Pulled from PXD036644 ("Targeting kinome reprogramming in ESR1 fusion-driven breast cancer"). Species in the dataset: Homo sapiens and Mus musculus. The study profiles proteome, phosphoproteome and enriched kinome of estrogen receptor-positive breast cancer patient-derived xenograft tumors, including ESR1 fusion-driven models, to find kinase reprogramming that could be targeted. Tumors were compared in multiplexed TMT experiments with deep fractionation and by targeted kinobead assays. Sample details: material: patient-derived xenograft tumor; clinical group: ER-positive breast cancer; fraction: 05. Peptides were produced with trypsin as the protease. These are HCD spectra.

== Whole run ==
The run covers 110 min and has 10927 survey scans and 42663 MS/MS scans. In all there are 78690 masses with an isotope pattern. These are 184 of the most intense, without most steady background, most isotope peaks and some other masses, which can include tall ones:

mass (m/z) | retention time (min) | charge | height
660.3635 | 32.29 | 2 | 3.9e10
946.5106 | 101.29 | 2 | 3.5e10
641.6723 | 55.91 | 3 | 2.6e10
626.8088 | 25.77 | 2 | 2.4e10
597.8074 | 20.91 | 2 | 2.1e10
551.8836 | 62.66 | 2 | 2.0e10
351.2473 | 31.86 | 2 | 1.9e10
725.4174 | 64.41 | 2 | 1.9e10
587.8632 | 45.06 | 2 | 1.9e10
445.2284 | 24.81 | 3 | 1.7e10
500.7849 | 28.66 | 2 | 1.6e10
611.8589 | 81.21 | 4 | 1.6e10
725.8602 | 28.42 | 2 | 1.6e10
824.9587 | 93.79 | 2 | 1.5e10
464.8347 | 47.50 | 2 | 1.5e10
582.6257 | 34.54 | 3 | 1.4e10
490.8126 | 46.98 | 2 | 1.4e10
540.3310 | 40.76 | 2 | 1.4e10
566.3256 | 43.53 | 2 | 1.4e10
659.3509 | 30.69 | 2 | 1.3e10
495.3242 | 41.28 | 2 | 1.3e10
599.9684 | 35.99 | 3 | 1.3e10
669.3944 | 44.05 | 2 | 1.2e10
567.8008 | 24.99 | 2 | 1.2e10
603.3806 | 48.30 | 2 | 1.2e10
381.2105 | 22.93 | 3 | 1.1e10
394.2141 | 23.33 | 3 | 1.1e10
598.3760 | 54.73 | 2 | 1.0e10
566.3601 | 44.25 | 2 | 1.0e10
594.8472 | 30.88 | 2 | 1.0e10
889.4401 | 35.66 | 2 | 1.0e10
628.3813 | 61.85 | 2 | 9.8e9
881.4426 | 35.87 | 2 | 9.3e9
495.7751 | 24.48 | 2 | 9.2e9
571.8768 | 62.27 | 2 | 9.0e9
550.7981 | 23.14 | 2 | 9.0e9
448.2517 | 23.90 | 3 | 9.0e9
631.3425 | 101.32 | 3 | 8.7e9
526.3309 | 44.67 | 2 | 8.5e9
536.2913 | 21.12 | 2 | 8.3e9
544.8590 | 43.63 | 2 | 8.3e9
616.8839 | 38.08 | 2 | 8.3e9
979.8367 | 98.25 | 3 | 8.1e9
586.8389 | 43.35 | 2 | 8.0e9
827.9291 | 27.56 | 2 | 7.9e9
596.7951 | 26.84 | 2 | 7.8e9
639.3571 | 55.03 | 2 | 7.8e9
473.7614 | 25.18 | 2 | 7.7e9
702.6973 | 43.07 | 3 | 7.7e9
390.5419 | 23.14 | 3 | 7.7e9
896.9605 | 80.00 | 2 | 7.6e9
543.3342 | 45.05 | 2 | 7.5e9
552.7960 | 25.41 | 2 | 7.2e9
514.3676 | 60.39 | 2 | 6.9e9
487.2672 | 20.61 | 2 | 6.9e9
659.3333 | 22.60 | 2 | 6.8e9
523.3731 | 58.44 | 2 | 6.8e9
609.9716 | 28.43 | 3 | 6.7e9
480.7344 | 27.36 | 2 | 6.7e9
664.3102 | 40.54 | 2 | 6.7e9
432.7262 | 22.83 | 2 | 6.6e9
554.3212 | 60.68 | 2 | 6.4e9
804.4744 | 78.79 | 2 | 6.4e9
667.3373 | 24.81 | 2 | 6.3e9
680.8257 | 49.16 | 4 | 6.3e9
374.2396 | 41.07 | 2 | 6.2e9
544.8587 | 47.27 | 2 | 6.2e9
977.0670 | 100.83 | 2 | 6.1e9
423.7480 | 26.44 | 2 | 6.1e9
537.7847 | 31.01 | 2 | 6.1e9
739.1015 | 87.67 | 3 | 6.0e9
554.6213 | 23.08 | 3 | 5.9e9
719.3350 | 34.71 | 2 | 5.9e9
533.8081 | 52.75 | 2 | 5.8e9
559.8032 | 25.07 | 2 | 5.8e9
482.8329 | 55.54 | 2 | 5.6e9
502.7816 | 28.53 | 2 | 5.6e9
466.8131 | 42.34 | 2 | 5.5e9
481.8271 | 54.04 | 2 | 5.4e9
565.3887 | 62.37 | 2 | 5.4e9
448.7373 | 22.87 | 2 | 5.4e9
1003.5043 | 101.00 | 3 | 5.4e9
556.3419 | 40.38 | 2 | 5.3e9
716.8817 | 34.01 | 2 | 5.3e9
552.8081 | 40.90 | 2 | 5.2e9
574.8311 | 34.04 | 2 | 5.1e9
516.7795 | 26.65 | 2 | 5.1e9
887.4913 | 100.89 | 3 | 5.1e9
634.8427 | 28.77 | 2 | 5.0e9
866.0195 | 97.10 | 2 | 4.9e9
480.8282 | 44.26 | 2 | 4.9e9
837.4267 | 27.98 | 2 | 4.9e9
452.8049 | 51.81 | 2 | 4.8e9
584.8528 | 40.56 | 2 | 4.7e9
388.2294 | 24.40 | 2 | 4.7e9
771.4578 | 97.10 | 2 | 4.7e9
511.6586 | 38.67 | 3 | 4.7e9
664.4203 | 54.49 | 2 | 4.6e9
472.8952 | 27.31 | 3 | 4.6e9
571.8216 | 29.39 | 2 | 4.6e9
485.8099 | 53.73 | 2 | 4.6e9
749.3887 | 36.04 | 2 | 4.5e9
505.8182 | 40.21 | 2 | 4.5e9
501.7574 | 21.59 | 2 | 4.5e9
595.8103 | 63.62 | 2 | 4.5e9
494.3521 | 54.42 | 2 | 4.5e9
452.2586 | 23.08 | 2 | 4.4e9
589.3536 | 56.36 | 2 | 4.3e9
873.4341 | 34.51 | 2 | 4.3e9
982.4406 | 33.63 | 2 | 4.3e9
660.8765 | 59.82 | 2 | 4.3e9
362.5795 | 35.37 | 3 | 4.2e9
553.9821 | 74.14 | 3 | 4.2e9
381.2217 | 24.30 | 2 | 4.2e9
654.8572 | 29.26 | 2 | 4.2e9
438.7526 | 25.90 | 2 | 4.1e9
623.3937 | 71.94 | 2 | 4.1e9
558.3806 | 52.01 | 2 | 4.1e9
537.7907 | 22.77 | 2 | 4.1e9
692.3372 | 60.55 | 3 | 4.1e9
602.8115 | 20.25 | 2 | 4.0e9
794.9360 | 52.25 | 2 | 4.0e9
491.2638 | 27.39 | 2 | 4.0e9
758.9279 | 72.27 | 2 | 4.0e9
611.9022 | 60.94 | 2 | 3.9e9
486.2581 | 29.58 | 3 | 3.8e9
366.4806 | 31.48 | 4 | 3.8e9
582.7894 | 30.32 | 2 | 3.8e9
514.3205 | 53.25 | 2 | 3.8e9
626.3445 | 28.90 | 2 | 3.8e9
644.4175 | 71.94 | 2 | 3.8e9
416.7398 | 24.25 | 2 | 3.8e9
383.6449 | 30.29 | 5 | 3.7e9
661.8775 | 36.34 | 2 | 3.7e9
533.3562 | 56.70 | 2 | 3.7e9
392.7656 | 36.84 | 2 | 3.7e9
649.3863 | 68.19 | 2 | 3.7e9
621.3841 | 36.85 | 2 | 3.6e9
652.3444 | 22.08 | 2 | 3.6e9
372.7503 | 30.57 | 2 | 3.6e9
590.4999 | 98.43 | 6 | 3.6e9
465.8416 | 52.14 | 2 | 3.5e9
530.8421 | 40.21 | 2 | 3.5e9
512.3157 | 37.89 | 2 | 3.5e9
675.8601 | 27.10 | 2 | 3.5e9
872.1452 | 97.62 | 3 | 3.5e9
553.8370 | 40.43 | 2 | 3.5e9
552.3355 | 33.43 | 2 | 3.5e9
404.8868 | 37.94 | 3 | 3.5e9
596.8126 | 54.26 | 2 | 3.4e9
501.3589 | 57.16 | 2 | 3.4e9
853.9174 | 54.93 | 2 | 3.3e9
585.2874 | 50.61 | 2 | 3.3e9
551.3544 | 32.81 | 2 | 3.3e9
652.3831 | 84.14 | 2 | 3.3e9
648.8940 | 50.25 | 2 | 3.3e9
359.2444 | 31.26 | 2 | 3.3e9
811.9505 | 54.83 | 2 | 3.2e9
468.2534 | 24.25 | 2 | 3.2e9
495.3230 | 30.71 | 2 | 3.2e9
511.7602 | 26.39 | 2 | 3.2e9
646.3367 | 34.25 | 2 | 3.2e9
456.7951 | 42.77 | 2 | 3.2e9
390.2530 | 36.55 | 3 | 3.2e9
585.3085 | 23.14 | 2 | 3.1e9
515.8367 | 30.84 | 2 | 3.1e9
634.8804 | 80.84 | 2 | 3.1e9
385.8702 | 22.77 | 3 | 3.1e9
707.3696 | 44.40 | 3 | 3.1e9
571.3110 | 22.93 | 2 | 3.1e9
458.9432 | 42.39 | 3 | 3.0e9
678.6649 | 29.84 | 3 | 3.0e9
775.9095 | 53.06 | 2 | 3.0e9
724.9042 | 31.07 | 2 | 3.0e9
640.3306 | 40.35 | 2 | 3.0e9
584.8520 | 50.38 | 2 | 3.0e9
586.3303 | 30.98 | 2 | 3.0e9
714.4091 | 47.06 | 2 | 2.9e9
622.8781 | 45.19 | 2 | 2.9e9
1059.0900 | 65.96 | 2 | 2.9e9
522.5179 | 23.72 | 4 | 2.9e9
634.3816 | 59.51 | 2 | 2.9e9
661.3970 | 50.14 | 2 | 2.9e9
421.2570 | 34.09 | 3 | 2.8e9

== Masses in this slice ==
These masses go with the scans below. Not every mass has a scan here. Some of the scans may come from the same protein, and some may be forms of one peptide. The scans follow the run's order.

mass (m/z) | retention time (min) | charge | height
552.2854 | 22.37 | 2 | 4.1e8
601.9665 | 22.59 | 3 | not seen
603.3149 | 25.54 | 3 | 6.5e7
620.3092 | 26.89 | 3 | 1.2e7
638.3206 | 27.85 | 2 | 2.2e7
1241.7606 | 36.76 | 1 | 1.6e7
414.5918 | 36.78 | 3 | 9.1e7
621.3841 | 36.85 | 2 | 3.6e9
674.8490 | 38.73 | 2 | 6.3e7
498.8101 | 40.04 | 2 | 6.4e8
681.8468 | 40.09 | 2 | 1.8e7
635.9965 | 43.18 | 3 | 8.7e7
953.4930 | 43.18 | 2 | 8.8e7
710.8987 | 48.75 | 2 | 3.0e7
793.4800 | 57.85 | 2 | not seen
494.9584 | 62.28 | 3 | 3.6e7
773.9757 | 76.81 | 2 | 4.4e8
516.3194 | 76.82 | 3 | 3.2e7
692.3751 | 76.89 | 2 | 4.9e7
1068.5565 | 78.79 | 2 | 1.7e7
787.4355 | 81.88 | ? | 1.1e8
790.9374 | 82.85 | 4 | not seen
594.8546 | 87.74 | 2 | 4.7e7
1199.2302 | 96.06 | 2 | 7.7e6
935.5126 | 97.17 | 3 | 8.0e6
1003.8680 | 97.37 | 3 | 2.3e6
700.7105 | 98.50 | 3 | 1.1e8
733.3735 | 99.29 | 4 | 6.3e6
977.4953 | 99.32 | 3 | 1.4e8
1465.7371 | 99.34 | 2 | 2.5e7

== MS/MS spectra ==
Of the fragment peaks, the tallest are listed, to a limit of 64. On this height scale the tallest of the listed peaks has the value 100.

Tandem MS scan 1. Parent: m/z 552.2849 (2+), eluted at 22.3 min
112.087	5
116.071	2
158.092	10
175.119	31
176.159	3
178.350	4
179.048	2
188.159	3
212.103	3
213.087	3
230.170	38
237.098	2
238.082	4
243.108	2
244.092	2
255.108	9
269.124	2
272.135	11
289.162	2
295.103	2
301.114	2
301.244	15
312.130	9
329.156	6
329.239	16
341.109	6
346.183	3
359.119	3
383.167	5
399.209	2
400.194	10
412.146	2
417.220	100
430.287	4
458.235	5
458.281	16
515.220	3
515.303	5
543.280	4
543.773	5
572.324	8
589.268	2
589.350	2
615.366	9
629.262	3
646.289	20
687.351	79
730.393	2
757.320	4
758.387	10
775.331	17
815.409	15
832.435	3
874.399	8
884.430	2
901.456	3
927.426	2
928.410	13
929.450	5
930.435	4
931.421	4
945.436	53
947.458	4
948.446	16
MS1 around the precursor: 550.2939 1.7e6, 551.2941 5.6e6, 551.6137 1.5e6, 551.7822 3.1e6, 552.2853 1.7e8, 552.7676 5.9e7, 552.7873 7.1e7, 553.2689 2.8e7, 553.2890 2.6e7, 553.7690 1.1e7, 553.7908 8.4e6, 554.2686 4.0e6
Possible peptides: {"(tmt)-VEGGDAGNR": 0.99}
From: Large ribosomal subunit protein uL30 (RPL7, P18124)
Assigned peaks:
* 417.220 = y4
* 687.351 = b5
* 230.170 = tag ion
* 175.119 = y1
* 646.289 = y7
* 775.331 = y8
* 458.281 = b2
* 329.239 = b1
* 815.409 = b7
* 301.244 = a1
* 272.135 = y2-NH3
* 758.387 = b6
* 400.194 = y4-NH3
* 158.092 = y1-NH3
* 572.324 = b4
* 329.156 = y3-NH3
* 515.303 = b3
* 543.773 = precursor-NH3^2
* 929.450 = b8
* 112.087 = immonium R-NH3
* 543.280 = precursor-H2O^2
* 430.287 = a2
* 757.320 = y8-H2O
* 346.183 = y3
* 359.119 = int EGGD
* 515.220 = y5-NH3
* 901.456 = a8
* 629.262 = y7-NH3
* 399.209 = y4-H2O
* 730.393 = a6
* 589.268 = y6
* 289.162 = y2
* 301.114 = int GGDA
* 243.108 = int AGN
* 244.092 = int EGG

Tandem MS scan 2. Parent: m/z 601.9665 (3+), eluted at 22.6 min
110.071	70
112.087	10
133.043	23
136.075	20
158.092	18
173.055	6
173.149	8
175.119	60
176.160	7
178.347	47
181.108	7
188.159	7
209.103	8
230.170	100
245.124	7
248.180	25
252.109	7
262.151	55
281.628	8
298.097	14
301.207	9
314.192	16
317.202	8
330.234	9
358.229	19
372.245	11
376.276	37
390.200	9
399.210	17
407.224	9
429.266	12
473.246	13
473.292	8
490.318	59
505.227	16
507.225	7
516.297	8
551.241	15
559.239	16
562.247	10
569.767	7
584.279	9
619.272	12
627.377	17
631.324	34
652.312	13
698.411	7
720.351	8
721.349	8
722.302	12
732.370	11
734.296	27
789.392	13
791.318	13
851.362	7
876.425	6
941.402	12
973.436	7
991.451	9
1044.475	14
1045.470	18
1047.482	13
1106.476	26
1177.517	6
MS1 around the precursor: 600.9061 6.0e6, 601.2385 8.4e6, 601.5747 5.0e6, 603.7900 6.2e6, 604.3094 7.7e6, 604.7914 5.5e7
Possible peptides: {"(tmt)-QASDTGSN(deam)DAHNK(tmt)": 0.99}
From: Calpastatin (CAST, P20810)
Assigned peaks:
* 230.170 = tag ion
* 110.071 = immonium H
* 490.318 = y2
* 376.276 = y1
* 631.324 = b4
* 1106.476 = b9
* 358.229 = b1
* 627.377 = y3
* 314.192 = y3^2
* 789.392 = b6
* 429.266 = b2
* 732.370 = b5
* 407.224 = y5^2
* 991.451 = b8
* 330.234 = a1
* 516.297 = b3
* 473.292 = y2-NH3
* 973.436 = b8-H2O
* 698.411 = y4
* 876.425 = b7
* 1177.517 = b10

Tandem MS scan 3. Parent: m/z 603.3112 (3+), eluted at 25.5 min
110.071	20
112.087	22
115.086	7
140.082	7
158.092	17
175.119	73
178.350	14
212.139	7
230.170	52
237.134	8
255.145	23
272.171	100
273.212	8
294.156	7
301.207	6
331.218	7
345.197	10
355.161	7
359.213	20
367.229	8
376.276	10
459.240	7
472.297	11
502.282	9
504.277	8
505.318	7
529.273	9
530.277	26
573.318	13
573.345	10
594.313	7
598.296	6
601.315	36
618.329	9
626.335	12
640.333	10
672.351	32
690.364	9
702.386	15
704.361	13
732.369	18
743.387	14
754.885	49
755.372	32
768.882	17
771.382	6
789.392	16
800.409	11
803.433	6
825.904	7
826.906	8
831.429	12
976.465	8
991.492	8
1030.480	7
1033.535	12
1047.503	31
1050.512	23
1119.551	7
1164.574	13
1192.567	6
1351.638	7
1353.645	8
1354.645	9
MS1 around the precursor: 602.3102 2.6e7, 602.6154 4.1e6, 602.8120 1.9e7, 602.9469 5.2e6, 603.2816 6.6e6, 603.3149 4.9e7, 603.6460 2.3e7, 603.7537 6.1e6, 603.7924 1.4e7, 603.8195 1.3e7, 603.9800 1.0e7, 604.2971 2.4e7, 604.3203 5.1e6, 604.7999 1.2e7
Possible peptides: {"(tmt)-DGGAAAAGPRPEQEPR": 0.99}
From: E3 ubiquitin-protein ligase RNF169 (RNF169, Q8NCN4)
Assigned peaks:
* 272.171 = y2
* 175.119 = y1
* 230.170 = tag ion
* 601.315 = b5
* 672.351 = b6
* 755.372 = y6
* 530.277 = b4
* 255.145 = y2-NH3
* 112.087 = immonium R-NH3
* 732.369 = y15^2
* 158.092 = y1-NH3
* 768.882 = b14^2
* 743.387 = b7
* 573.318 = a5
* 704.361 = b13^2
* 800.409 = b8
* 345.197 = b1
* 640.333 = b12^2
* 502.282 = a4
* 529.273 = y4
* 991.492 = y8-NH3
* 355.161 = int PEQ
* 459.240 = b3
* 1119.551 = y10-NH3

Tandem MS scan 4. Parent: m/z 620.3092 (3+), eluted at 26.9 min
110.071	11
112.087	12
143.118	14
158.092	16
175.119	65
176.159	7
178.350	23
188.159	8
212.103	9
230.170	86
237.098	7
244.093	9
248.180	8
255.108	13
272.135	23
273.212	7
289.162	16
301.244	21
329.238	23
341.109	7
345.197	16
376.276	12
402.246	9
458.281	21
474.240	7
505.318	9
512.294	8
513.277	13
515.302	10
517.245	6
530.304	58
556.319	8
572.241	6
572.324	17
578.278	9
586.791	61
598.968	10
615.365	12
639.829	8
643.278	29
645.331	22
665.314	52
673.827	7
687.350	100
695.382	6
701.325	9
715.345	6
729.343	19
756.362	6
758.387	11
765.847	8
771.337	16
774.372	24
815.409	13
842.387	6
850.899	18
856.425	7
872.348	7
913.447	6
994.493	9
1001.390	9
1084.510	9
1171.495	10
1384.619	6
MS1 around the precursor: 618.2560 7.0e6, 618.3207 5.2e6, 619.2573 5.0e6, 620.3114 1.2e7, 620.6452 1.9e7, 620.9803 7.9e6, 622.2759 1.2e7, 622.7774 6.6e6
Against scan 1, the neutral mass is about 755.35 Da heavier. Shared peaks include scan 1's b2, b3, b4, b5, b6, b7, y1 and y2.
Possible peptides: {"(tmt)-VEGGDAGNREDQINR": 0.99}
From: Large ribosomal subunit protein uL30 (RPL7, P18124)
Assigned peaks:
* 687.350 = b5
* 230.170 = tag ion
* 175.119 = y1
* 586.791 = y10^2
* 530.304 = y4
* 665.314 = b11^2
* 774.372 = y6
* 329.238 = b1
* 272.135 = y2-NH3
* 645.331 = y5
* 458.281 = b2
* 301.244 = a1
* 729.343 = b12^2
* 572.324 = b4
* 289.162 = y2
* 158.092 = y1-NH3
* 513.277 = y4-NH3
* 815.409 = b7
* 112.087 = immonium R-NH3
* 758.387 = b6
* 515.302 = b3
* 402.246 = y3
* 244.093 = int DQ
* 701.325 = y13^2
* 1084.510 = y9-NH3
* 578.278 = y10-NH3^2
* 512.294 = y4-H2O
* 765.847 = y14^2
* 756.362 = y6-H2O
* 913.447 = y7-NH3
* 1384.619 = y13-NH3

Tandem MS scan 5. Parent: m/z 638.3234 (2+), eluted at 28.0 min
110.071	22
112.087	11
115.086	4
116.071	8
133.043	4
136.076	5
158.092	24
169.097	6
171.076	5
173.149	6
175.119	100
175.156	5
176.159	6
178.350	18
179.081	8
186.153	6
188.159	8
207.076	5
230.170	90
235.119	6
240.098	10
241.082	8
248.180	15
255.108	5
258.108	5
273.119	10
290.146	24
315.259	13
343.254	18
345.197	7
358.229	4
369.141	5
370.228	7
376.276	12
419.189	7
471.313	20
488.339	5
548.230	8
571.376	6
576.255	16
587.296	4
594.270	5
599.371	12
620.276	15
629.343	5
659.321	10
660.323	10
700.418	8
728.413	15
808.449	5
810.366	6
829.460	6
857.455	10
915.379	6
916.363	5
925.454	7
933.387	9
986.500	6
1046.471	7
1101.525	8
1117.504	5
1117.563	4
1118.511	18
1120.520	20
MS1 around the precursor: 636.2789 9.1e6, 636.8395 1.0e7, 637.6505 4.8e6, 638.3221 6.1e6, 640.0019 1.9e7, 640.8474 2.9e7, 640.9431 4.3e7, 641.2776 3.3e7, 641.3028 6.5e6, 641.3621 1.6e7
Possible peptides: {"(tmt)-LQQEEEDR": 0.99}
From: E3 ubiquitin-protein ligase RNF169 (RNF169, Q8NCN4)
Assigned peaks:
* 175.119 = y1
* 230.170 = tag ion
* 290.146 = y2
* 158.092 = y1-NH3
* 471.313 = b2
* 343.254 = b1
* 728.413 = b4
* 315.259 = a1
* 599.371 = b3
* 112.087 = immonium R-NH3
* 273.119 = y2-NH3
* 857.455 = b5
* 933.387 = y7
* 548.230 = y4
* 1101.525 = b7
* 700.418 = a4
* 419.189 = y3
* 571.376 = a3
* 829.460 = a5
* 915.379 = y7-H2O
* 986.500 = b6
* 916.363 = y7-NH3

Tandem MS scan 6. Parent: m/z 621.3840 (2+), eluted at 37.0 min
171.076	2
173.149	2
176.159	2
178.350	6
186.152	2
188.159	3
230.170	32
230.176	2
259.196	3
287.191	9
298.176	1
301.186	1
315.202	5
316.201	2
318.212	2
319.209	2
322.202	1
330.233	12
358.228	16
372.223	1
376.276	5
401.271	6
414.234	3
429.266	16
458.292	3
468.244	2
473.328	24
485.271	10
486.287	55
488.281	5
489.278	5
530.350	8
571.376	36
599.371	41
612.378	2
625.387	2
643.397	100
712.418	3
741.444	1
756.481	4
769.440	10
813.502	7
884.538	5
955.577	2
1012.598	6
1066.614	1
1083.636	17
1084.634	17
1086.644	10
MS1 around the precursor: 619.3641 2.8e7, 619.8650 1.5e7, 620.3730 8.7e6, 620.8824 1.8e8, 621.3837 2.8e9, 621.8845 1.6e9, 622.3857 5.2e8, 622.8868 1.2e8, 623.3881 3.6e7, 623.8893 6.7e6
Possible peptides: {"(tmt)-GAPGVTGPK(tmt)": 0.98}
From: Collagen alpha-2(IV) chain (COL4A2, P08572)
Assigned peaks:
* 230.170 = tag ion
* 473.328 = y2
* 358.228 = b2
* 330.233 = a2
* 769.440 = b7
* 287.191 = b1
* 530.350 = y3
* 884.538 = y7
* 376.276 = y1
* 259.196 = a1
* 712.418 = b6
* 955.577 = y8
* 612.378 = precursor-H2O^2
* 316.201 = y4^2
* 741.444 = a7

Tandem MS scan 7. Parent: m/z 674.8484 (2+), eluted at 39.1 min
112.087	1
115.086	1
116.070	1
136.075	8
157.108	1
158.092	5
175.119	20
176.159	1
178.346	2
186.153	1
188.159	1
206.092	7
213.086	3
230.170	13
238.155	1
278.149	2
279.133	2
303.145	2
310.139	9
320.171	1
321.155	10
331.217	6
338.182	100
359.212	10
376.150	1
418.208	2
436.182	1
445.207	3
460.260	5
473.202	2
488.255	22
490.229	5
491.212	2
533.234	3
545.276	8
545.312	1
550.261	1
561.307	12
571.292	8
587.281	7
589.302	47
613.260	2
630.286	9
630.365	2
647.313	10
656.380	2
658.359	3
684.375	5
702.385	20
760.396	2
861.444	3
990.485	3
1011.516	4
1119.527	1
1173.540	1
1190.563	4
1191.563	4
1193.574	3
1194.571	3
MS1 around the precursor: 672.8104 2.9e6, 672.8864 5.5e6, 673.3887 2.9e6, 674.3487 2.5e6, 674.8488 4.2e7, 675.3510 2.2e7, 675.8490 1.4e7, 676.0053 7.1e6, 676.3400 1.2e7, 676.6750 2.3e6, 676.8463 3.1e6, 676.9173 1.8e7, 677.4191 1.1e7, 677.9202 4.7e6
Possible peptides: {"(tmt)-EETIPPDYR": 0.99}
From: Calpastatin (CAST, P20810)
Assigned peaks:
* 338.182 = y2
* 589.302 = b3
* 488.255 = b2
* 175.119 = y1
* 702.385 = b4
* 230.170 = tag ion
* 561.307 = a3
* 321.155 = y2-NH3
* 647.313 = y5
* 359.212 = b1
* 310.139 = int PPD
* 630.286 = y5-NH3
* 571.292 = b3-H2O
* 136.075 = immonium Y
* 331.217 = a1
* 158.092 = y1-NH3
* 684.375 = b4-H2O
* 460.260 = a2
* 1011.516 = b7
* 213.086 = int PD
* 533.234 = y4-NH3
* 990.485 = y8
* 861.444 = y7
* 473.202 = int PPDY
* 760.396 = y6
* 376.150 = int PDY
* 320.171 = y2-H2O
* 550.261 = y4
* 157.108 = y1-H2O
* 436.182 = y3-NH3
* 112.087 = immonium R-NH3

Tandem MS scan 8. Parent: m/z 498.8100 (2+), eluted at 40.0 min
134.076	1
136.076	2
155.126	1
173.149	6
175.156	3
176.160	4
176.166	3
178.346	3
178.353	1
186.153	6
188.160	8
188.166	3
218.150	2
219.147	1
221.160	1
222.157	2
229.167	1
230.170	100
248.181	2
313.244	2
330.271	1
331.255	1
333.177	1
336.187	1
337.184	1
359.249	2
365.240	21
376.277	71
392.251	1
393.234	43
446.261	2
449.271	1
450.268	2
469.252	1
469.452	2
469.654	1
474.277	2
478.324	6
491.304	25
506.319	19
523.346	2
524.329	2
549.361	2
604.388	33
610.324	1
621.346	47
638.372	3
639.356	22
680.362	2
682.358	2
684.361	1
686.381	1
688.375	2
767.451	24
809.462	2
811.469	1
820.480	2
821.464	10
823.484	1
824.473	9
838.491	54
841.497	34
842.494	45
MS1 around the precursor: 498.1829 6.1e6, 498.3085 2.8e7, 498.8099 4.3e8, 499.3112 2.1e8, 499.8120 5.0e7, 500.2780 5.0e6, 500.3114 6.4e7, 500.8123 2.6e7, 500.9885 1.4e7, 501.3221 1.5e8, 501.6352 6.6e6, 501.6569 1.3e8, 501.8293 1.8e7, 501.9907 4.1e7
Possible peptides: unknown

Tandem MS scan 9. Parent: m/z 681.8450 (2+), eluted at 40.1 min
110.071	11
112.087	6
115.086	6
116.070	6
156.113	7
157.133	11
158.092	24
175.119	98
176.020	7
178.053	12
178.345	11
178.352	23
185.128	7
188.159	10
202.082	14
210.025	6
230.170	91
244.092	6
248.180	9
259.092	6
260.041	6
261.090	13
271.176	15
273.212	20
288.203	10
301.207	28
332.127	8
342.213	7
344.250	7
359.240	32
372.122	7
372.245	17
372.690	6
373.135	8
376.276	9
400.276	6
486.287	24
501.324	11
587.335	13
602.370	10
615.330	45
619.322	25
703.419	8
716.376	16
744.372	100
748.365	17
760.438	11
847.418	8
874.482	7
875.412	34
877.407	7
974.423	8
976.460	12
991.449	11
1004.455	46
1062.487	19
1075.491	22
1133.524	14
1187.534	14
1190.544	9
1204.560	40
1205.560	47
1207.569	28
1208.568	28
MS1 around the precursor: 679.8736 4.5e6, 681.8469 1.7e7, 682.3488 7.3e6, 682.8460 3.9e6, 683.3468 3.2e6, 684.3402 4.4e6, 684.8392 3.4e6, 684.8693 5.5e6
Possible peptides: {"(tmt)-AANEEMEALR": 0.99}
From: Disks large homolog 5 (DLG5, Q8TDM6)
Assigned peaks:
* 744.372 = b5
* 175.119 = y1
* 230.170 = tag ion
* 1004.455 = b7
* 615.330 = b4
* 875.412 = b6
* 359.240 = y3
* 301.207 = b1
* 619.322 = y5
* 486.287 = b3
* 158.092 = y1-NH3
* 1075.491 = b8
* 273.212 = a1
* 1062.487 = y9
* 372.245 = b2
* 748.365 = y6
* 716.376 = a5
* 271.176 = y2-NH3
* 587.335 = a4
* 261.090 = int EM
* 976.460 = a7
* 991.449 = y8
* 157.133 = int AL-CO
* 288.203 = y2
* 974.423 = y8-NH3
* 373.135 = int NEE
* 332.127 = int MEA
* 847.418 = a6
* 185.128 = int AL
* 342.213 = y3-NH3
* 877.407 = y7
* 344.250 = a2
* 244.092 = int NE
* 259.092 = int EE
* 112.087 = immonium R-NH3

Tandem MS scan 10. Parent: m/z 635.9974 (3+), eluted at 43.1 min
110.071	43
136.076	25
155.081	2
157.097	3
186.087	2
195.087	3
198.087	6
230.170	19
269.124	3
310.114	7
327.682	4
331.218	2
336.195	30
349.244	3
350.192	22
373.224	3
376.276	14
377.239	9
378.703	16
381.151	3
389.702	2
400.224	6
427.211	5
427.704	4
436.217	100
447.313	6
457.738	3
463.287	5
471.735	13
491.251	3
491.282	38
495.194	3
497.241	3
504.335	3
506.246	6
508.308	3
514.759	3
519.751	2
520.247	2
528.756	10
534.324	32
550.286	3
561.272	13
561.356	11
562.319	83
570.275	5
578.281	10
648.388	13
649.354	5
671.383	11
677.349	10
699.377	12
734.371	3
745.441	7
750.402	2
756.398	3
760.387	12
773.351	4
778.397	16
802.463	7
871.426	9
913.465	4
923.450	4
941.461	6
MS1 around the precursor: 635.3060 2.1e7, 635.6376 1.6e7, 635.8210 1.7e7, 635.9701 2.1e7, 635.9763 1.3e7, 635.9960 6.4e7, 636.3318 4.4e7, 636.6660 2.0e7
Possible peptides: {"(tmt)-TC(cam)SVTYYGPSGQK(tmt)": 0.99}
From: CD166 antigen (ALCAM, Q13740)
Assigned peaks:
* 136.076 = immonium Y
* 230.170 = tag ion
* 778.397 = b5
* 376.276 = y1
* 648.388 = y4
* 760.387 = b5-H2O
* 561.356 = y3
* 578.281 = b3
* 677.349 = b4
* 802.463 = y6
* 745.441 = y5
* 941.461 = b6
* 649.354 = a4
* 913.465 = a6
* 923.450 = b6-H2O
* 504.335 = y2
* 491.251 = b2
* 550.286 = a3
* 373.224 = y5^2
* 750.402 = a5
* 331.218 = b1

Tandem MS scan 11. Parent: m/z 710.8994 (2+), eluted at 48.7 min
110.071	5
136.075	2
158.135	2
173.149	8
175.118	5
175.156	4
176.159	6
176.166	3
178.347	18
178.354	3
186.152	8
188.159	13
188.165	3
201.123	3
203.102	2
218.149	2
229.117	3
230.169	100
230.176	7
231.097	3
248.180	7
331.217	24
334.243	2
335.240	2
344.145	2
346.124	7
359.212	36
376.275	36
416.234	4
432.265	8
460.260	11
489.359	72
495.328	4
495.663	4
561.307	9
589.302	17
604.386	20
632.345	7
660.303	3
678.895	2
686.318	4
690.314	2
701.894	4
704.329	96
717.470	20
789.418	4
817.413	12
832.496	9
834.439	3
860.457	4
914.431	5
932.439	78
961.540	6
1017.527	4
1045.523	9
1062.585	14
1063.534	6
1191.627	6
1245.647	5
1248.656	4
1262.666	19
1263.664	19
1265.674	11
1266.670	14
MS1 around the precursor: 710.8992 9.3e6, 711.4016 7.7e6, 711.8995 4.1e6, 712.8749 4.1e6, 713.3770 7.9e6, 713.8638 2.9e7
Possible peptides: {"(tmt)-ETEDIDLK(tmt)": 0.99}
From: Disks large homolog 5 (DLG5, Q8TDM6)
Assigned peaks:
* 230.169 = tag ion
* 704.329 = b4
* 932.439 = b6
* 489.359 = y2
* 376.275 = y1
* 359.212 = b1
* 331.217 = a1
* 604.386 = y3
* 717.470 = y4
* 589.302 = b3
* 1062.585 = y7
* 817.413 = b5
* 460.260 = b2
* 561.307 = a3
* 1045.523 = b7
* 832.496 = y5
* 432.265 = a2
* 346.124 = int TED
* 961.540 = y6
* 914.431 = b6-H2O
* 701.894 = precursor-H2O^2
* 686.318 = b4-H2O
* 1017.527 = a7
* 789.418 = a5
* 201.123 = int DI-CO
* 231.097 = int TE
* 229.117 = int DI
* 344.145 = int DID
* 203.102 = int TE-CO

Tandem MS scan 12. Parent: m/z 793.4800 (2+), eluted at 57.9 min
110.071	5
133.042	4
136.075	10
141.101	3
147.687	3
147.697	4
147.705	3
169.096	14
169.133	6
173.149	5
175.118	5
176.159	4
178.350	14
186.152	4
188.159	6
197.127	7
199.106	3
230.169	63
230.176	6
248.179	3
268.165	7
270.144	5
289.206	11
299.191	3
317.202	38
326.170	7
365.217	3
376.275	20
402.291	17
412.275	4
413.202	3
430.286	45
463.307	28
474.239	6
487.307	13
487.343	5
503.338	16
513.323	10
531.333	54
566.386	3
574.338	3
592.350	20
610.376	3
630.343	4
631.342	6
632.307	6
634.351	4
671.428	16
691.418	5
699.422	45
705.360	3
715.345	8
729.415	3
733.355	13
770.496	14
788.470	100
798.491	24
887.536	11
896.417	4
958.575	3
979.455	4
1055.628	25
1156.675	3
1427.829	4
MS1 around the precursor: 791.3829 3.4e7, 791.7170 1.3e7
Possible peptides: {"(tmt)-SLTPAVPVESK(tmt)": 0.99}
From: Calpastatin (CAST, P20810)
Assigned peaks:
* 788.470 = y5
* 230.169 = tag ion
* 531.333 = b3
* 699.422 = b5
* 430.286 = b2
* 317.202 = b1
* 463.307 = y2
* 1055.628 = y8
* 798.491 = b6
* 376.275 = y1
* 592.350 = y3
* 402.291 = a2
* 671.428 = a5
* 503.338 = a3
* 770.496 = a6
* 169.096 = int PA
* 887.536 = y6
* 289.206 = a1
* 513.323 = b3-H2O
* 268.165 = int PAV
* 197.127 = int VP
* 326.170 = int PVE
* 169.133 = int VP-CO
* 691.418 = y4
* 270.144 = int TPA
* 412.275 = b2-H2O
* 1156.675 = y9
* 413.202 = int PVES
* 610.376 = b4-H2O
* 958.575 = y7
* 141.101 = int PA-CO
* 574.338 = y3-H2O
* 199.106 = int TP
* 365.217 = int PAVP

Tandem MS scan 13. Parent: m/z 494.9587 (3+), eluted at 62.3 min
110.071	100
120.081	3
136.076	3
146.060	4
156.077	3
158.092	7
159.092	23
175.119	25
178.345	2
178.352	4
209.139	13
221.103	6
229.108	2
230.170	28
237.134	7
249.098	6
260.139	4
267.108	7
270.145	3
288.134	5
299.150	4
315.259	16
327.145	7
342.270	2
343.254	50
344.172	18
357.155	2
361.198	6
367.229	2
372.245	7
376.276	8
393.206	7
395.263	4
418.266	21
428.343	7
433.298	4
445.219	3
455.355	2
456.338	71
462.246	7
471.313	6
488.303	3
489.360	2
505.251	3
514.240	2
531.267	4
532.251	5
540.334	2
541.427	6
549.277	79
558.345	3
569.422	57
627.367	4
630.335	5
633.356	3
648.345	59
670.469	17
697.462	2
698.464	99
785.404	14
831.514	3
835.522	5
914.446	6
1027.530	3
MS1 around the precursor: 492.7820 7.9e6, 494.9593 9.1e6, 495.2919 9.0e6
Possible peptides: {"(tmt)-IILEHVSTWR": 0.99}
From: COMM domain-containing protein 9 (COMMD9, Q9P000)
Assigned peaks:
* 110.071 = immonium H
* 698.464 = b4
* 549.277 = y4
* 456.338 = b2
* 648.345 = y5
* 569.422 = b3
* 343.254 = b1
* 230.170 = tag ion
* 175.119 = y1
* 159.092 = immonium W
* 418.266 = b5^2
* 344.172 = y2-NH3
* 670.469 = a4
* 315.259 = a1
* 785.404 = y6
* 209.139 = int HV-CO
* 158.092 = y1-NH3
* 428.343 = a2
* 462.246 = y3
* 237.134 = int HV
* 393.206 = y6^2
* 267.108 = int EH
* 249.098 = int EH-H2O
* 914.446 = y7
* 541.427 = a3
* 361.198 = y2
* 288.134 = int TW
* 835.522 = b5
* 630.335 = y5-H2O
* 532.251 = y4-NH3
* 260.139 = int TW-CO
* 531.267 = y4-H2O
* 1027.530 = y8
* 445.219 = y3-NH3

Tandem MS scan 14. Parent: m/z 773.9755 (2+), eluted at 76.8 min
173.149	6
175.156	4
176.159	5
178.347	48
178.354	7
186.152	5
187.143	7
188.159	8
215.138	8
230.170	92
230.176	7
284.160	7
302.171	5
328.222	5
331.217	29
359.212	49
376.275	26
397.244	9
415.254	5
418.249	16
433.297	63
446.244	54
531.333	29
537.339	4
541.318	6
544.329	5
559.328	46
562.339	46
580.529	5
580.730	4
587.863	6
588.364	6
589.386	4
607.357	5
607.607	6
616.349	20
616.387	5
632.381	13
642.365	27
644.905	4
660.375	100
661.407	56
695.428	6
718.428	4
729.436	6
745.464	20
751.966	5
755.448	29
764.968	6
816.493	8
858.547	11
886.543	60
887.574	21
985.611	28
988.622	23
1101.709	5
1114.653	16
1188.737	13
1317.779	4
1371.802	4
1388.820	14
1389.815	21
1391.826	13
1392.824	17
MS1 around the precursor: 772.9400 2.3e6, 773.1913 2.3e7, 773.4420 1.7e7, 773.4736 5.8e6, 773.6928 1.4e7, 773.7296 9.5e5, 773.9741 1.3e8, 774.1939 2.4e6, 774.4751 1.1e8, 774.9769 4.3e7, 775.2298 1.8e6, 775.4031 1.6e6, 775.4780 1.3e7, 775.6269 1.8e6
Possible peptides: {"(tmt)-ESLTLIVEGK(tmt)": 0.99}
From: CD166 antigen (ALCAM, Q13740)
Assigned peaks:
* 660.375 = b4
* 230.170 = tag ion
* 433.297 = y2
* 886.543 = b6
* 661.407 = y4
* 446.244 = b2
* 359.212 = b1
* 562.339 = y3
* 559.328 = b3
* 331.217 = a1
* 531.333 = a3
* 755.448 = b5-H2O
* 985.611 = b7
* 642.365 = b4-H2O
* 376.275 = y1
* 988.622 = y7
* 887.574 = y6
* 1114.653 = b8
* 418.249 = a2
* 632.381 = a4
* 1188.737 = y9
* 858.547 = a6
* 215.138 = int LT
* 187.143 = int LT-CO
* 284.160 = int SLT-H2O
* 541.318 = b3-H2O
* 764.968 = precursor-H2O^2
* 1101.709 = y8
* 302.171 = int SLT
* 328.222 = int LTL
* 544.329 = y3-H2O
* 415.254 = int SLTL

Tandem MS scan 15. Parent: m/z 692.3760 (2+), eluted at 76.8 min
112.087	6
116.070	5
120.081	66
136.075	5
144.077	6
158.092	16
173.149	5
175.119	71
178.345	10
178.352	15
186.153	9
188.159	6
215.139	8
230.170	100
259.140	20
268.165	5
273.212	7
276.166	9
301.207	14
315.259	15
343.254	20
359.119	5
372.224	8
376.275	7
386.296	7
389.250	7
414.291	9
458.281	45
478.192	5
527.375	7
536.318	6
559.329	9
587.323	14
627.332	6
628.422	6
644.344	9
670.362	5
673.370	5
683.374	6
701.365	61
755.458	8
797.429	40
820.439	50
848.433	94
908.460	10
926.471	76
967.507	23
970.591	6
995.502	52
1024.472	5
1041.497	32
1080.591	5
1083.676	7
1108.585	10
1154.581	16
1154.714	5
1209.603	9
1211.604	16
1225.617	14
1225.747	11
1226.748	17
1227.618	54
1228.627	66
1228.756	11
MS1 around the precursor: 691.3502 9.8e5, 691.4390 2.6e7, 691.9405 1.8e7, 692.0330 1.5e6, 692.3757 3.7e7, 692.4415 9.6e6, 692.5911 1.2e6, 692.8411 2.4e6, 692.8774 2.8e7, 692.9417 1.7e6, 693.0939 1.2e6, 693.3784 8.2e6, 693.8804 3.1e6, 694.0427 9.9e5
Possible peptides: {"(tmt)-LDEGGFFLTR": 0.99}
From: Tyrosine-protein kinase FRK (FRK, P42685)
Assigned peaks:
* 230.170 = tag ion
* 848.433 = b6
* 926.471 = y8
* 175.119 = y1
* 120.081 = immonium F
* 701.365 = b5
* 995.502 = b7
* 820.439 = a6
* 458.281 = b2
* 797.429 = y7
* 1041.497 = y9
* 967.507 = a7
* 343.254 = b1
* 259.140 = y2-NH3
* 158.092 = y1-NH3
* 315.259 = a1
* 587.323 = b3
* 1108.585 = b8
* 908.460 = y8-H2O
* 276.166 = y2
* 644.344 = b4
* 559.329 = a3
* 372.224 = y3-NH3
* 215.139 = int LT
* 389.250 = y3
* 112.087 = immonium R-NH3
* 536.318 = y4
* 359.119 = int DEGG
* 673.370 = a5
* 1024.472 = y9-NH3
* 1080.591 = a8

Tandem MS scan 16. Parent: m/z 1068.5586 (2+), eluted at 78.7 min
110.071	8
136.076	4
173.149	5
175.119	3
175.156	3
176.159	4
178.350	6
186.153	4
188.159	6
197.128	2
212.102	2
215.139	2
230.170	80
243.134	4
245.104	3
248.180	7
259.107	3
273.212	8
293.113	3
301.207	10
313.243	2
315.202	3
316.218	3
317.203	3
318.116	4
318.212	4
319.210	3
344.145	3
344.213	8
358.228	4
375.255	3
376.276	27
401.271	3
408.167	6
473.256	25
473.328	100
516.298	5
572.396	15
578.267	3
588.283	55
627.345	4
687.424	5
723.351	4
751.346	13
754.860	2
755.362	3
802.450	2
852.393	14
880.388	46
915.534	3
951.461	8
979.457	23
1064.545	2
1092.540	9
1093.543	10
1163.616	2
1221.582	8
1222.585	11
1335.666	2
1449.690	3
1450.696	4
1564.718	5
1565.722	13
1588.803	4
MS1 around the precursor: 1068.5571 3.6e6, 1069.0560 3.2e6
Possible peptides: {"(tmt)-AGDDYEVLELDDVPK(tmt)": 0.99}
From: E3 ubiquitin-protein ligase Praja-2 (PJA2, O43164)
Assigned peaks:
* 473.328 = y2
* 230.170 = tag ion
* 588.283 = b4
* 880.388 = b6
* 376.276 = y1
* 473.256 = b3
* 979.457 = b7
* 572.396 = y3
* 852.393 = a6
* 751.346 = b5
* 1222.585 = b9 M+1
* 1093.543 = b8 M+1
* 301.207 = b1
* 1092.540 = b8
* 273.212 = a1
* 1221.582 = b9
* 951.461 = a7
* 687.424 = y4
* 1564.718 = b12
* 243.134 = int LE
* 723.351 = a5
* 358.228 = b2
* 1450.696 = b11 M+1
* 136.076 = immonium Y
* 293.113 = int YE
* 344.145 = int LDD
* 1449.690 = b11
* 915.534 = y6
* 802.450 = y5
* 197.128 = int VP
* 215.139 = int LE-CO
* 1064.545 = a8

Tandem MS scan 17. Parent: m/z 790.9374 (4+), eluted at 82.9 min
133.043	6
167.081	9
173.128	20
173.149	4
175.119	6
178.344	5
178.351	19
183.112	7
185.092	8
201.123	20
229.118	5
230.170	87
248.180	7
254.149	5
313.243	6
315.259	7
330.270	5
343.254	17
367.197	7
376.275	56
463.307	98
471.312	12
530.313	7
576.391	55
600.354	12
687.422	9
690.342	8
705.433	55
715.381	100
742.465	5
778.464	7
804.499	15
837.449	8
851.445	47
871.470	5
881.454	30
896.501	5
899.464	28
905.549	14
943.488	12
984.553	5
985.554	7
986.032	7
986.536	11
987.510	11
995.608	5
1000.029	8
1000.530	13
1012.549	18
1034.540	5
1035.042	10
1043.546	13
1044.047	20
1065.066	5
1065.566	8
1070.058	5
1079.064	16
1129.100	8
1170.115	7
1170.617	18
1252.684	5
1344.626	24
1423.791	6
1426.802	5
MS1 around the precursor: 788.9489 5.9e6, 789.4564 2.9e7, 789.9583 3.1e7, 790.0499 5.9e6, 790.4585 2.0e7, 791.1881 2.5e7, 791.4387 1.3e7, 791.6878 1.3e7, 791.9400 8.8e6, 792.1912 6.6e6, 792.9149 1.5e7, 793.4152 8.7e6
Possible peptides: {"(tmt)-IQEDPSLC(cam)GDK(tmt)PSISAVTVELSK(tmt)": 0.99}
From: COMM domain-containing protein 9 (COMMD9, Q9P000)
Assigned peaks:
* 715.381 = b4
* 463.307 = y2
* 230.170 = tag ion
* 376.275 = y1
* 576.391 = y3
* 705.433 = y4
* 851.445 = b11^2
* 881.454 = b6-H2O
* 899.464 = b6
* 1344.626 = b10
* 201.123 = int SL
* 173.128 = int SL-CO
* 1044.047 = b15^2 M+1
* 1170.617 = b18-NH3^2
* 1012.549 = b7
* 343.254 = b1
* 1079.064 = b16^2
* 804.499 = y5
* 905.549 = y6
* 1000.530 = b14^2 M+1
* 1043.546 = b15^2
* 471.312 = b2
* 600.354 = b3
* 943.488 = b13^2
* 1035.042 = b15-NH3^2
* 687.422 = y4-H2O
* 167.081 = int PS-H2O
* 690.342 = int C(cam)GDK(tmt)
* 185.092 = int PS
* 1000.029 = b14^2
* 183.112 = int SL-H2O
* 1170.115 = b18-H2O^2
* 530.313 = int GDK(tmt)
* 315.259 = a1
* 133.043 = immonium C(cam)
* 1070.058 = b16-H2O^2
* 1034.540 = b15-H2O^2
* 984.553 = a7
* 229.118 = int VE
* 871.470 = a6

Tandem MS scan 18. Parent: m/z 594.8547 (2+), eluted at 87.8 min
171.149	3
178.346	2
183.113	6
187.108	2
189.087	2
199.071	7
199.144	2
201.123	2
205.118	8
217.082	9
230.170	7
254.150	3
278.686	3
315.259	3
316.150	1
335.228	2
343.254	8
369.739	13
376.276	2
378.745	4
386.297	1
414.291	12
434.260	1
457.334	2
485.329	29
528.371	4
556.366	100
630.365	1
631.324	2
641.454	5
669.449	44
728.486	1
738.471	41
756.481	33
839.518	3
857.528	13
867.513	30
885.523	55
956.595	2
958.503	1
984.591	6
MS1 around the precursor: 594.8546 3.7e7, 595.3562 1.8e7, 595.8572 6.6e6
Possible peptides: {"(tmt)-LAAAISEVVS": 0.99}
From: Calpastatin (CAST, P20810)
Assigned peaks:
* 556.366 = b4
* 885.523 = b7
* 669.449 = b5
* 738.471 = b6-H2O
* 756.481 = b6
* 867.513 = b7-H2O
* 485.329 = b3
* 857.528 = a7
* 414.291 = b2
* 217.082 = int SE
* 343.254 = b1
* 205.118 = y2
* 199.071 = int SE-H2O
* 230.170 = tag ion
* 183.113 = int IS-H2O
* 984.591 = b8
* 641.454 = a5
* 528.371 = a4
* 171.149 = int VV-CO
* 315.259 = a1
* 199.144 = int VV
* 956.595 = a8
* 201.123 = int IS
* 457.334 = a3
* 189.087 = int SE-CO
* 187.108 = y2-H2O
* 316.150 = int SEV
* 728.486 = a6
* 386.297 = a2

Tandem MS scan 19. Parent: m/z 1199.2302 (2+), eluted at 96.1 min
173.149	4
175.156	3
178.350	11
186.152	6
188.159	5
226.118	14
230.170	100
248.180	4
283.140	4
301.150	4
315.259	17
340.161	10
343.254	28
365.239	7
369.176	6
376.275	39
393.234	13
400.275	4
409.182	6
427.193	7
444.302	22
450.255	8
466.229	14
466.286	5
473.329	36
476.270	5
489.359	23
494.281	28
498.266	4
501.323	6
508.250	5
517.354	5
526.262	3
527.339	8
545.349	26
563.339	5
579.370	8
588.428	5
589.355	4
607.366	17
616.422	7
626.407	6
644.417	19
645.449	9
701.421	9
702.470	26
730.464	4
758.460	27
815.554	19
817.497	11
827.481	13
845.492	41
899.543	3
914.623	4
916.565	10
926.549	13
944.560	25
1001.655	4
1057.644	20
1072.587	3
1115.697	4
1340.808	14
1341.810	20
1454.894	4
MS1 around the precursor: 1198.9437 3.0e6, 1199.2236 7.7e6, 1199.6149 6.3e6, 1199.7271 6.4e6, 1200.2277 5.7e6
Possible peptides: {"(tmt)-ITTVNSVLPQNSVLGGVLK(tmt)": 0.99}
From: E3 ubiquitin-protein ligase RNF169 (RNF169, Q8NCN4)
Assigned peaks:
* 230.170 = tag ion
* 845.492 = b6
* 376.275 = y1
* 343.254 = b1
* 758.460 = b5
* 545.349 = b3
* 702.470 = y5
* 944.560 = b7
* 489.359 = y2
* 444.302 = b2
* 1057.644 = b8
* 1341.810 = y11 M+1
* 644.417 = b4
* 815.554 = y6
* 315.259 = a1
* 1340.808 = y11
* 226.118 = int PQ
* 926.549 = b7-H2O
* 827.481 = b6-H2O
* 817.497 = a6
* 340.161 = int PQN
* 916.565 = a7
* 645.449 = y4
* 527.339 = b3-H2O
* 427.193 = int PQNS
* 616.422 = a4
* 626.407 = b4-H2O
* 517.354 = a3
* 588.428 = y3
* 1115.697 = y9
* 301.150 = int VNS
* 283.140 = int VNS-H2O
* 914.623 = y7
* 1001.655 = y8
* 730.464 = a5
* 526.262 = int PQNSV

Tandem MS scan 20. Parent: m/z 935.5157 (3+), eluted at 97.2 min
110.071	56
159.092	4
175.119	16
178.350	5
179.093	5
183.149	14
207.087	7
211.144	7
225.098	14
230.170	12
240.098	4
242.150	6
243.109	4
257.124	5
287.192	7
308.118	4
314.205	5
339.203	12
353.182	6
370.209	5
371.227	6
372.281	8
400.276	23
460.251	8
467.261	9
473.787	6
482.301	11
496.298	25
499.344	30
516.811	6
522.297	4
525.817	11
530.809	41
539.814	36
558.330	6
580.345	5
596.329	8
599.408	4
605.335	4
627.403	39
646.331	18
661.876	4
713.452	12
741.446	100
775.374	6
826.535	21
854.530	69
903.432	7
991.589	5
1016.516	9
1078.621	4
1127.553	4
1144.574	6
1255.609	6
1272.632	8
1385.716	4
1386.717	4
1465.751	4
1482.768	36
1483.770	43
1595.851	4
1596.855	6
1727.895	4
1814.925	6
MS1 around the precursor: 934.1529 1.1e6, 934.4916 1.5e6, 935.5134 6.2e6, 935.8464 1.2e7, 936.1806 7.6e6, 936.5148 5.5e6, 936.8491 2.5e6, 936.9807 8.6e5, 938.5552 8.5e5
Possible peptides: {"(tmt)-GIVQNLHSMLPIQQLQEWGVER": 0.90}
From: Sedoheptulokinase (SHPK, Q9UHJ6)
Assigned peaks:
* 741.446 = b5
* 854.530 = b6
* 110.071 = immonium H
* 1483.770 = y12 M+1
* 530.809 = b8-H2O^2
* 627.403 = b4
* 539.814 = b8^2
* 1482.768 = y12
* 499.344 = b3
* 496.298 = b7^2
* 400.276 = b2
* 826.535 = a6
* 646.331 = y5
* 175.119 = y1
* 183.149 = int LP-CO
* 225.098 = int HS
* 230.170 = tag ion
* 339.203 = int PIQ
* 713.452 = a5
* 467.261 = int PIQQ
* 1016.516 = y8
* 372.281 = a2
* 1272.632 = y10
* 596.329 = b9-H2O^2
* 460.251 = y4
* 207.087 = int HS-H2O
* 287.192 = b1
* 211.144 = int LP
* 903.432 = y7
* 1596.855 = y13 M+1
* 1144.574 = y9
* 775.374 = y6
* 242.150 = int IQ
* 1255.609 = y10-NH3
* 580.345 = int PIQQL
* 370.209 = int IQQ
* 257.124 = int QQ
* 991.589 = b7
* 159.092 = immonium W
* 1386.717 = y11 M+1
* 605.335 = b9^2
* 1078.621 = b8
* 1595.851 = y13
* 1385.716 = y11
* 661.876 = b10^2
* 1465.751 = y12-NH3
* 599.408 = a4
* 1127.553 = y9-NH3
* 243.109 = int QN

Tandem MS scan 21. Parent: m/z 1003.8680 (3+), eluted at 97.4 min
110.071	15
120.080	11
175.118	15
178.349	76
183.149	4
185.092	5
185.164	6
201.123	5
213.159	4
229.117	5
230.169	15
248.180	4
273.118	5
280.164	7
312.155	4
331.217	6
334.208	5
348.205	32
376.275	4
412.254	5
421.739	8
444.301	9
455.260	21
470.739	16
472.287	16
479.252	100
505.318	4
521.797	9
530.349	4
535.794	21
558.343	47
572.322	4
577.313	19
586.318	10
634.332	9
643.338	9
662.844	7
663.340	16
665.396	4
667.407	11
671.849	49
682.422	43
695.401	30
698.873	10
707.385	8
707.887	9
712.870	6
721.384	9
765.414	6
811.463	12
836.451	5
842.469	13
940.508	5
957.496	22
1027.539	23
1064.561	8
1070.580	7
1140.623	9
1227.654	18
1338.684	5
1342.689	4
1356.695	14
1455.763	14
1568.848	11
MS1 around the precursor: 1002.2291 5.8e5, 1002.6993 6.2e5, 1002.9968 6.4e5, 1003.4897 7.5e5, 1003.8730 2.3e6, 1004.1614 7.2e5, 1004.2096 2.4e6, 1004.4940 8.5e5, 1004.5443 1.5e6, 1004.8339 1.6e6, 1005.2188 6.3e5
Possible peptides: {"(tmt)-TLNHFDLTNGVLVESLSEEPLPSLR": 0.99}
From: E3 ubiquitin-protein ligase RNF169 (RNF169, Q8NCN4)
Assigned peaks:
* 479.252 = b6^2
* 671.849 = b10^2
* 558.343 = b3
* 682.422 = y6
* 348.205 = b4^2
* 695.401 = b4
* 1027.539 = y9
* 957.496 = b6
* 535.794 = b7^2
* 455.260 = y4-NH3
* 577.313 = b8-H2O^2
* 1227.654 = y11
* 472.287 = y4
* 663.340 = b10-NH3^2
* 470.739 = b6-NH3^2
* 110.071 = immonium H
* 230.169 = tag ion
* 175.118 = y1
* 1356.695 = y12
* 1455.763 = y13
* 842.469 = b5
* 811.463 = y7
* 120.080 = immonium F
* 1568.848 = y14
* 667.407 = a4
* 586.318 = b8^2
* 444.301 = b2
* 1140.623 = y10
* 634.332 = b9-H2O^2
* 721.384 = b11^2
* 643.338 = b9^2
* 421.739 = b5^2
* 662.844 = b10-H2O^2
* 1070.580 = b7
* 331.217 = b1
* 712.870 = b11-NH3^2
* 185.164 = int VL-CO
* 185.092 = int PS
* 201.123 = int SL
* 1338.684 = y12-H2O
* 273.118 = int TNG
* 940.508 = y8
* 229.117 = int DL
* 530.349 = a3
* 1342.689 = b10
* 213.159 = int VL
* 665.396 = y6-NH3

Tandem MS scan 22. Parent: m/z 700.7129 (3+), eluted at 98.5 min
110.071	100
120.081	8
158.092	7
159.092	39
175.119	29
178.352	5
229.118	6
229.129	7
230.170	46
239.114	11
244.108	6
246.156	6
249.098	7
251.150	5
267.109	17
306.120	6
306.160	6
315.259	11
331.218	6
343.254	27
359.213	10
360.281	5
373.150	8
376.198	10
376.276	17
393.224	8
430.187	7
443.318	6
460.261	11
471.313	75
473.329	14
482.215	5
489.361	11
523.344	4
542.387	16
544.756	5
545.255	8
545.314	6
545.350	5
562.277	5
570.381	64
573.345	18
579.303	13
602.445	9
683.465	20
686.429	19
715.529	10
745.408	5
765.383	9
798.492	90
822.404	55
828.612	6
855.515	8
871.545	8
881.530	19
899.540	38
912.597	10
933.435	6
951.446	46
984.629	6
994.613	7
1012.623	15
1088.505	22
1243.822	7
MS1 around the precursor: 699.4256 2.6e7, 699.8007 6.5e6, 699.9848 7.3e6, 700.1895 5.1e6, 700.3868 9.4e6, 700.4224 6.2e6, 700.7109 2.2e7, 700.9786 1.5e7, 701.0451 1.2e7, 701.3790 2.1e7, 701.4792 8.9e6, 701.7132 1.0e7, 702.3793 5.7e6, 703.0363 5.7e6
Possible peptides: {"(tmt)-LQVLDTLHEGWWFAR": 0.99}
From: Tyrosine-protein kinase FRK (FRK, P42685)
Assigned peaks:
* 110.071 = immonium H
* 798.492 = b5
* 471.313 = b2
* 570.381 = b3
* 822.404 = y6
* 230.170 = tag ion
* 951.446 = y7
* 159.092 = immonium W
* 899.540 = b6
* 175.119 = y1
* 343.254 = b1
* 1088.505 = y8
* 683.465 = b4
* 881.530 = b6-H2O
* 267.109 = int HE
* 542.387 = a3
* 1012.623 = b7
* 579.303 = y4
* 239.114 = int HE-CO
* 315.259 = a1
* 376.198 = y3-NH3
* 765.383 = y5
* 393.224 = y3
* 871.545 = a6
* 373.150 = int EGW
* 120.081 = immonium F
* 249.098 = int HE-H2O
* 430.187 = int GWW
* 229.129 = y2-NH3
* 158.092 = y1-NH3
* 994.613 = b7-H2O
* 246.156 = y2
* 229.118 = int LD
* 984.629 = a7
* 933.435 = y7-H2O
* 244.108 = int GW
* 443.318 = a2
* 544.756 = y8^2
* 251.150 = int LH
* 562.277 = y4-NH3

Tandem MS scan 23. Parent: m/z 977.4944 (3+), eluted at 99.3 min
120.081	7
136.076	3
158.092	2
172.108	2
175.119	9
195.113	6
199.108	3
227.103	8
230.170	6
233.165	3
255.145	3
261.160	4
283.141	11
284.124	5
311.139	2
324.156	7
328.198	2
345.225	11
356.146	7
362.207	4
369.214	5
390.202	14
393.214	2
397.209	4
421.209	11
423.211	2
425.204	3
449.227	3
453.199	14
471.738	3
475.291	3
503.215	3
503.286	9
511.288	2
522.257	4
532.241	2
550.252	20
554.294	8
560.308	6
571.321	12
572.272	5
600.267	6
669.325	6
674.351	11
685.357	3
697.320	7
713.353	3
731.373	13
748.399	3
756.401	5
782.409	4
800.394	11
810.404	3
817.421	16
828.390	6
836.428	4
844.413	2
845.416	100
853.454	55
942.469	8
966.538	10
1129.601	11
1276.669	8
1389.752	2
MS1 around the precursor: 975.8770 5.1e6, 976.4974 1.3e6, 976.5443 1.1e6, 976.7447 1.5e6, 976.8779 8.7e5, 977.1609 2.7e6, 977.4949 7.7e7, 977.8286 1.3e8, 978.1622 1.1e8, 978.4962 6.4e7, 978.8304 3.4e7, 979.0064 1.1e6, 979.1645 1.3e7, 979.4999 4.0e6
Possible peptides: {"(tmt)-C(cam)LGNGNPPPEEFLFYLPGQPEGIR": 0.99}
From: CD166 antigen (ALCAM, Q13740)
Assigned peaks:
* 845.416 = b6
* 853.454 = y8
* 550.252 = int PPPEE
* 817.421 = a6
* 390.202 = b1
* 453.199 = int PPEE
* 731.373 = b5
* 571.321 = y5
* 345.225 = y3
* 283.141 = int PGQ
* 421.209 = int PPPE
* 674.351 = b4
* 1129.601 = y10
* 966.538 = y9
* 175.119 = y1
* 503.286 = b2
* 554.294 = y5-NH3
* 227.103 = int PE
* 1276.669 = y11
* 942.469 = b7
* 120.081 = immonium F
* 697.320 = int PPPEEF
* 356.146 = int PEE
* 324.156 = int PPE
* 828.390 = b6-NH3
* 560.308 = b3
* 600.267 = int PPEEF
* 195.113 = int PP
* 230.170 = tag ion
* 756.401 = y7
* 284.124 = int PEG
* 836.428 = y8-NH3
* 397.209 = int PEGI
* 362.207 = a1
* 261.160 = int FL
* 136.076 = immonium Y
* 233.165 = int FL-CO
* 713.353 = int PPEEFL
* 503.215 = int PEEF
* 199.108 = int PE-CO
* 475.291 = a2
* 1389.752 = y12
* 328.198 = y3-NH3
* 158.092 = y1-NH3
* 311.139 = int FY

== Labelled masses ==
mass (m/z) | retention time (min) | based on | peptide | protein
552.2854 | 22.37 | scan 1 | (tmt)-VEGGDAGNR | RPL7
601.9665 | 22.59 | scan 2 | (tmt)-QASDTGSN(deam)DAHNK(tmt) | CAST
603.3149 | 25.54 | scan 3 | (tmt)-DGGAAAAGPRPEQEPR | RNF169
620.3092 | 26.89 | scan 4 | (tmt)-VEGGDAGNREDQINR | RPL7
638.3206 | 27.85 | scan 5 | (tmt)-LQQEEEDR | RNF169
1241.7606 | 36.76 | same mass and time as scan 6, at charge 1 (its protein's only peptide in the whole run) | (tmt)-GAPGVTGPK(tmt) | COL4A2 (rests on one peptide)
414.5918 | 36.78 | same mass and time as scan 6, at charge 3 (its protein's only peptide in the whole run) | (tmt)-GAPGVTGPK(tmt) | COL4A2 (rests on one peptide)
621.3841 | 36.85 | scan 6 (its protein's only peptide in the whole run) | (tmt)-GAPGVTGPK(tmt) | COL4A2 (rests on one peptide)
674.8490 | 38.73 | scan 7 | (tmt)-EETIPPDYR | CAST
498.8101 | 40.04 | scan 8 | no label | -
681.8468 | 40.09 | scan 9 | (tmt)-AANEEMEALR | DLG5
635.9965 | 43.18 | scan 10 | (tmt)-TC(cam)SVTYYGPSGQK(tmt) | ALCAM
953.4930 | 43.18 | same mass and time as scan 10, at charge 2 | (tmt)-TC(cam)SVTYYGPSGQK(tmt) | ALCAM
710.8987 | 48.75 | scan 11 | (tmt)-ETEDIDLK(tmt) | DLG5
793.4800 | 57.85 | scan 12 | (tmt)-SLTPAVPVESK(tmt) | CAST
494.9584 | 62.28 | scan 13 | (tmt)-IILEHVSTWR | COMMD9
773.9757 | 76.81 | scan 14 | (tmt)-ESLTLIVEGK(tmt) | ALCAM
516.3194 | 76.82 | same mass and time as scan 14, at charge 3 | (tmt)-ESLTLIVEGK(tmt) | ALCAM
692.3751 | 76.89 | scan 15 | (tmt)-LDEGGFFLTR | FRK
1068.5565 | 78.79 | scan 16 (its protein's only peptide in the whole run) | (tmt)-AGDDYEVLELDDVPK(tmt) | PJA2 (rests on one peptide)
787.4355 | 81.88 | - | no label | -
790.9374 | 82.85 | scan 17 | (tmt)-IQEDPSLC(cam)GDK(tmt)PSISAVTVELSK(tmt) | COMMD9
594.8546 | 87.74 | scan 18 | (tmt)-LAAAISEVVS | CAST
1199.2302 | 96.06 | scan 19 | (tmt)-ITTVNSVLPQNSVLGGVLK(tmt) | RNF169
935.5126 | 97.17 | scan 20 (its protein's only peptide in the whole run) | (tmt)-GIVQNLHSMLPIQQLQEWGVER | SHPK (rests on one peptide)
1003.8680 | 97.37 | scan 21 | (tmt)-TLNHFDLTNGVLVESLSEEPLPSLR | RNF169
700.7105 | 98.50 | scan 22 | (tmt)-LQVLDTLHEGWWFAR | FRK
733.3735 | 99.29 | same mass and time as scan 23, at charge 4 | (tmt)-C(cam)LGNGNPPPEEFLFYLPGQPEGIR | ALCAM
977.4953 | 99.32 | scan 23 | (tmt)-C(cam)LGNGNPPPEEFLFYLPGQPEGIR | ALCAM
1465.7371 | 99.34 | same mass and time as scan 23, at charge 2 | (tmt)-C(cam)LGNGNPPPEEFLFYLPGQPEGIR | ALCAM

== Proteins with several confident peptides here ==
- Scans 1 and 4: 2 peptides of Large ribosomal subunit protein uL30 (RPL7, P18124). These scans cover residues 228-242 of its 248 residues.
- Scans 2, 7, 12 and 18: 4 peptides of Calpastatin (CAST, P20810). These scans cover residues 69-81, 133-143, 474-482 and 535-544 of its 708 residues.
- Scans 3, 5, 19 and 21: 4 peptides of E3 ubiquitin-protein ligase RNF169 (RNF169, Q8NCN4). These scans cover residues 146-161, 570-588, 595-619 and 663-670 of its 708 residues.
- Scans 9 and 11: 2 peptides of Disks large homolog 5 (DLG5, Q8TDM6). These scans cover residues 469-478 and 626-633 of its 1919 residues.
- Scans 10, 14 and 23: 3 peptides of CD166 antigen (ALCAM, Q13740). These scans cover residues 219-231, 270-293 and 406-415 of its 583 residues.
- Scans 13 and 17: 2 peptides of COMM domain-containing protein 9 (COMMD9, Q9P000). These scans cover residues 101-110 and 153-175 of its 198 residues.
- Scans 15 and 22: 2 peptides of Tyrosine-protein kinase FRK (FRK, P42685). These scans cover residues 69-83 and 170-179 of its 505 residues.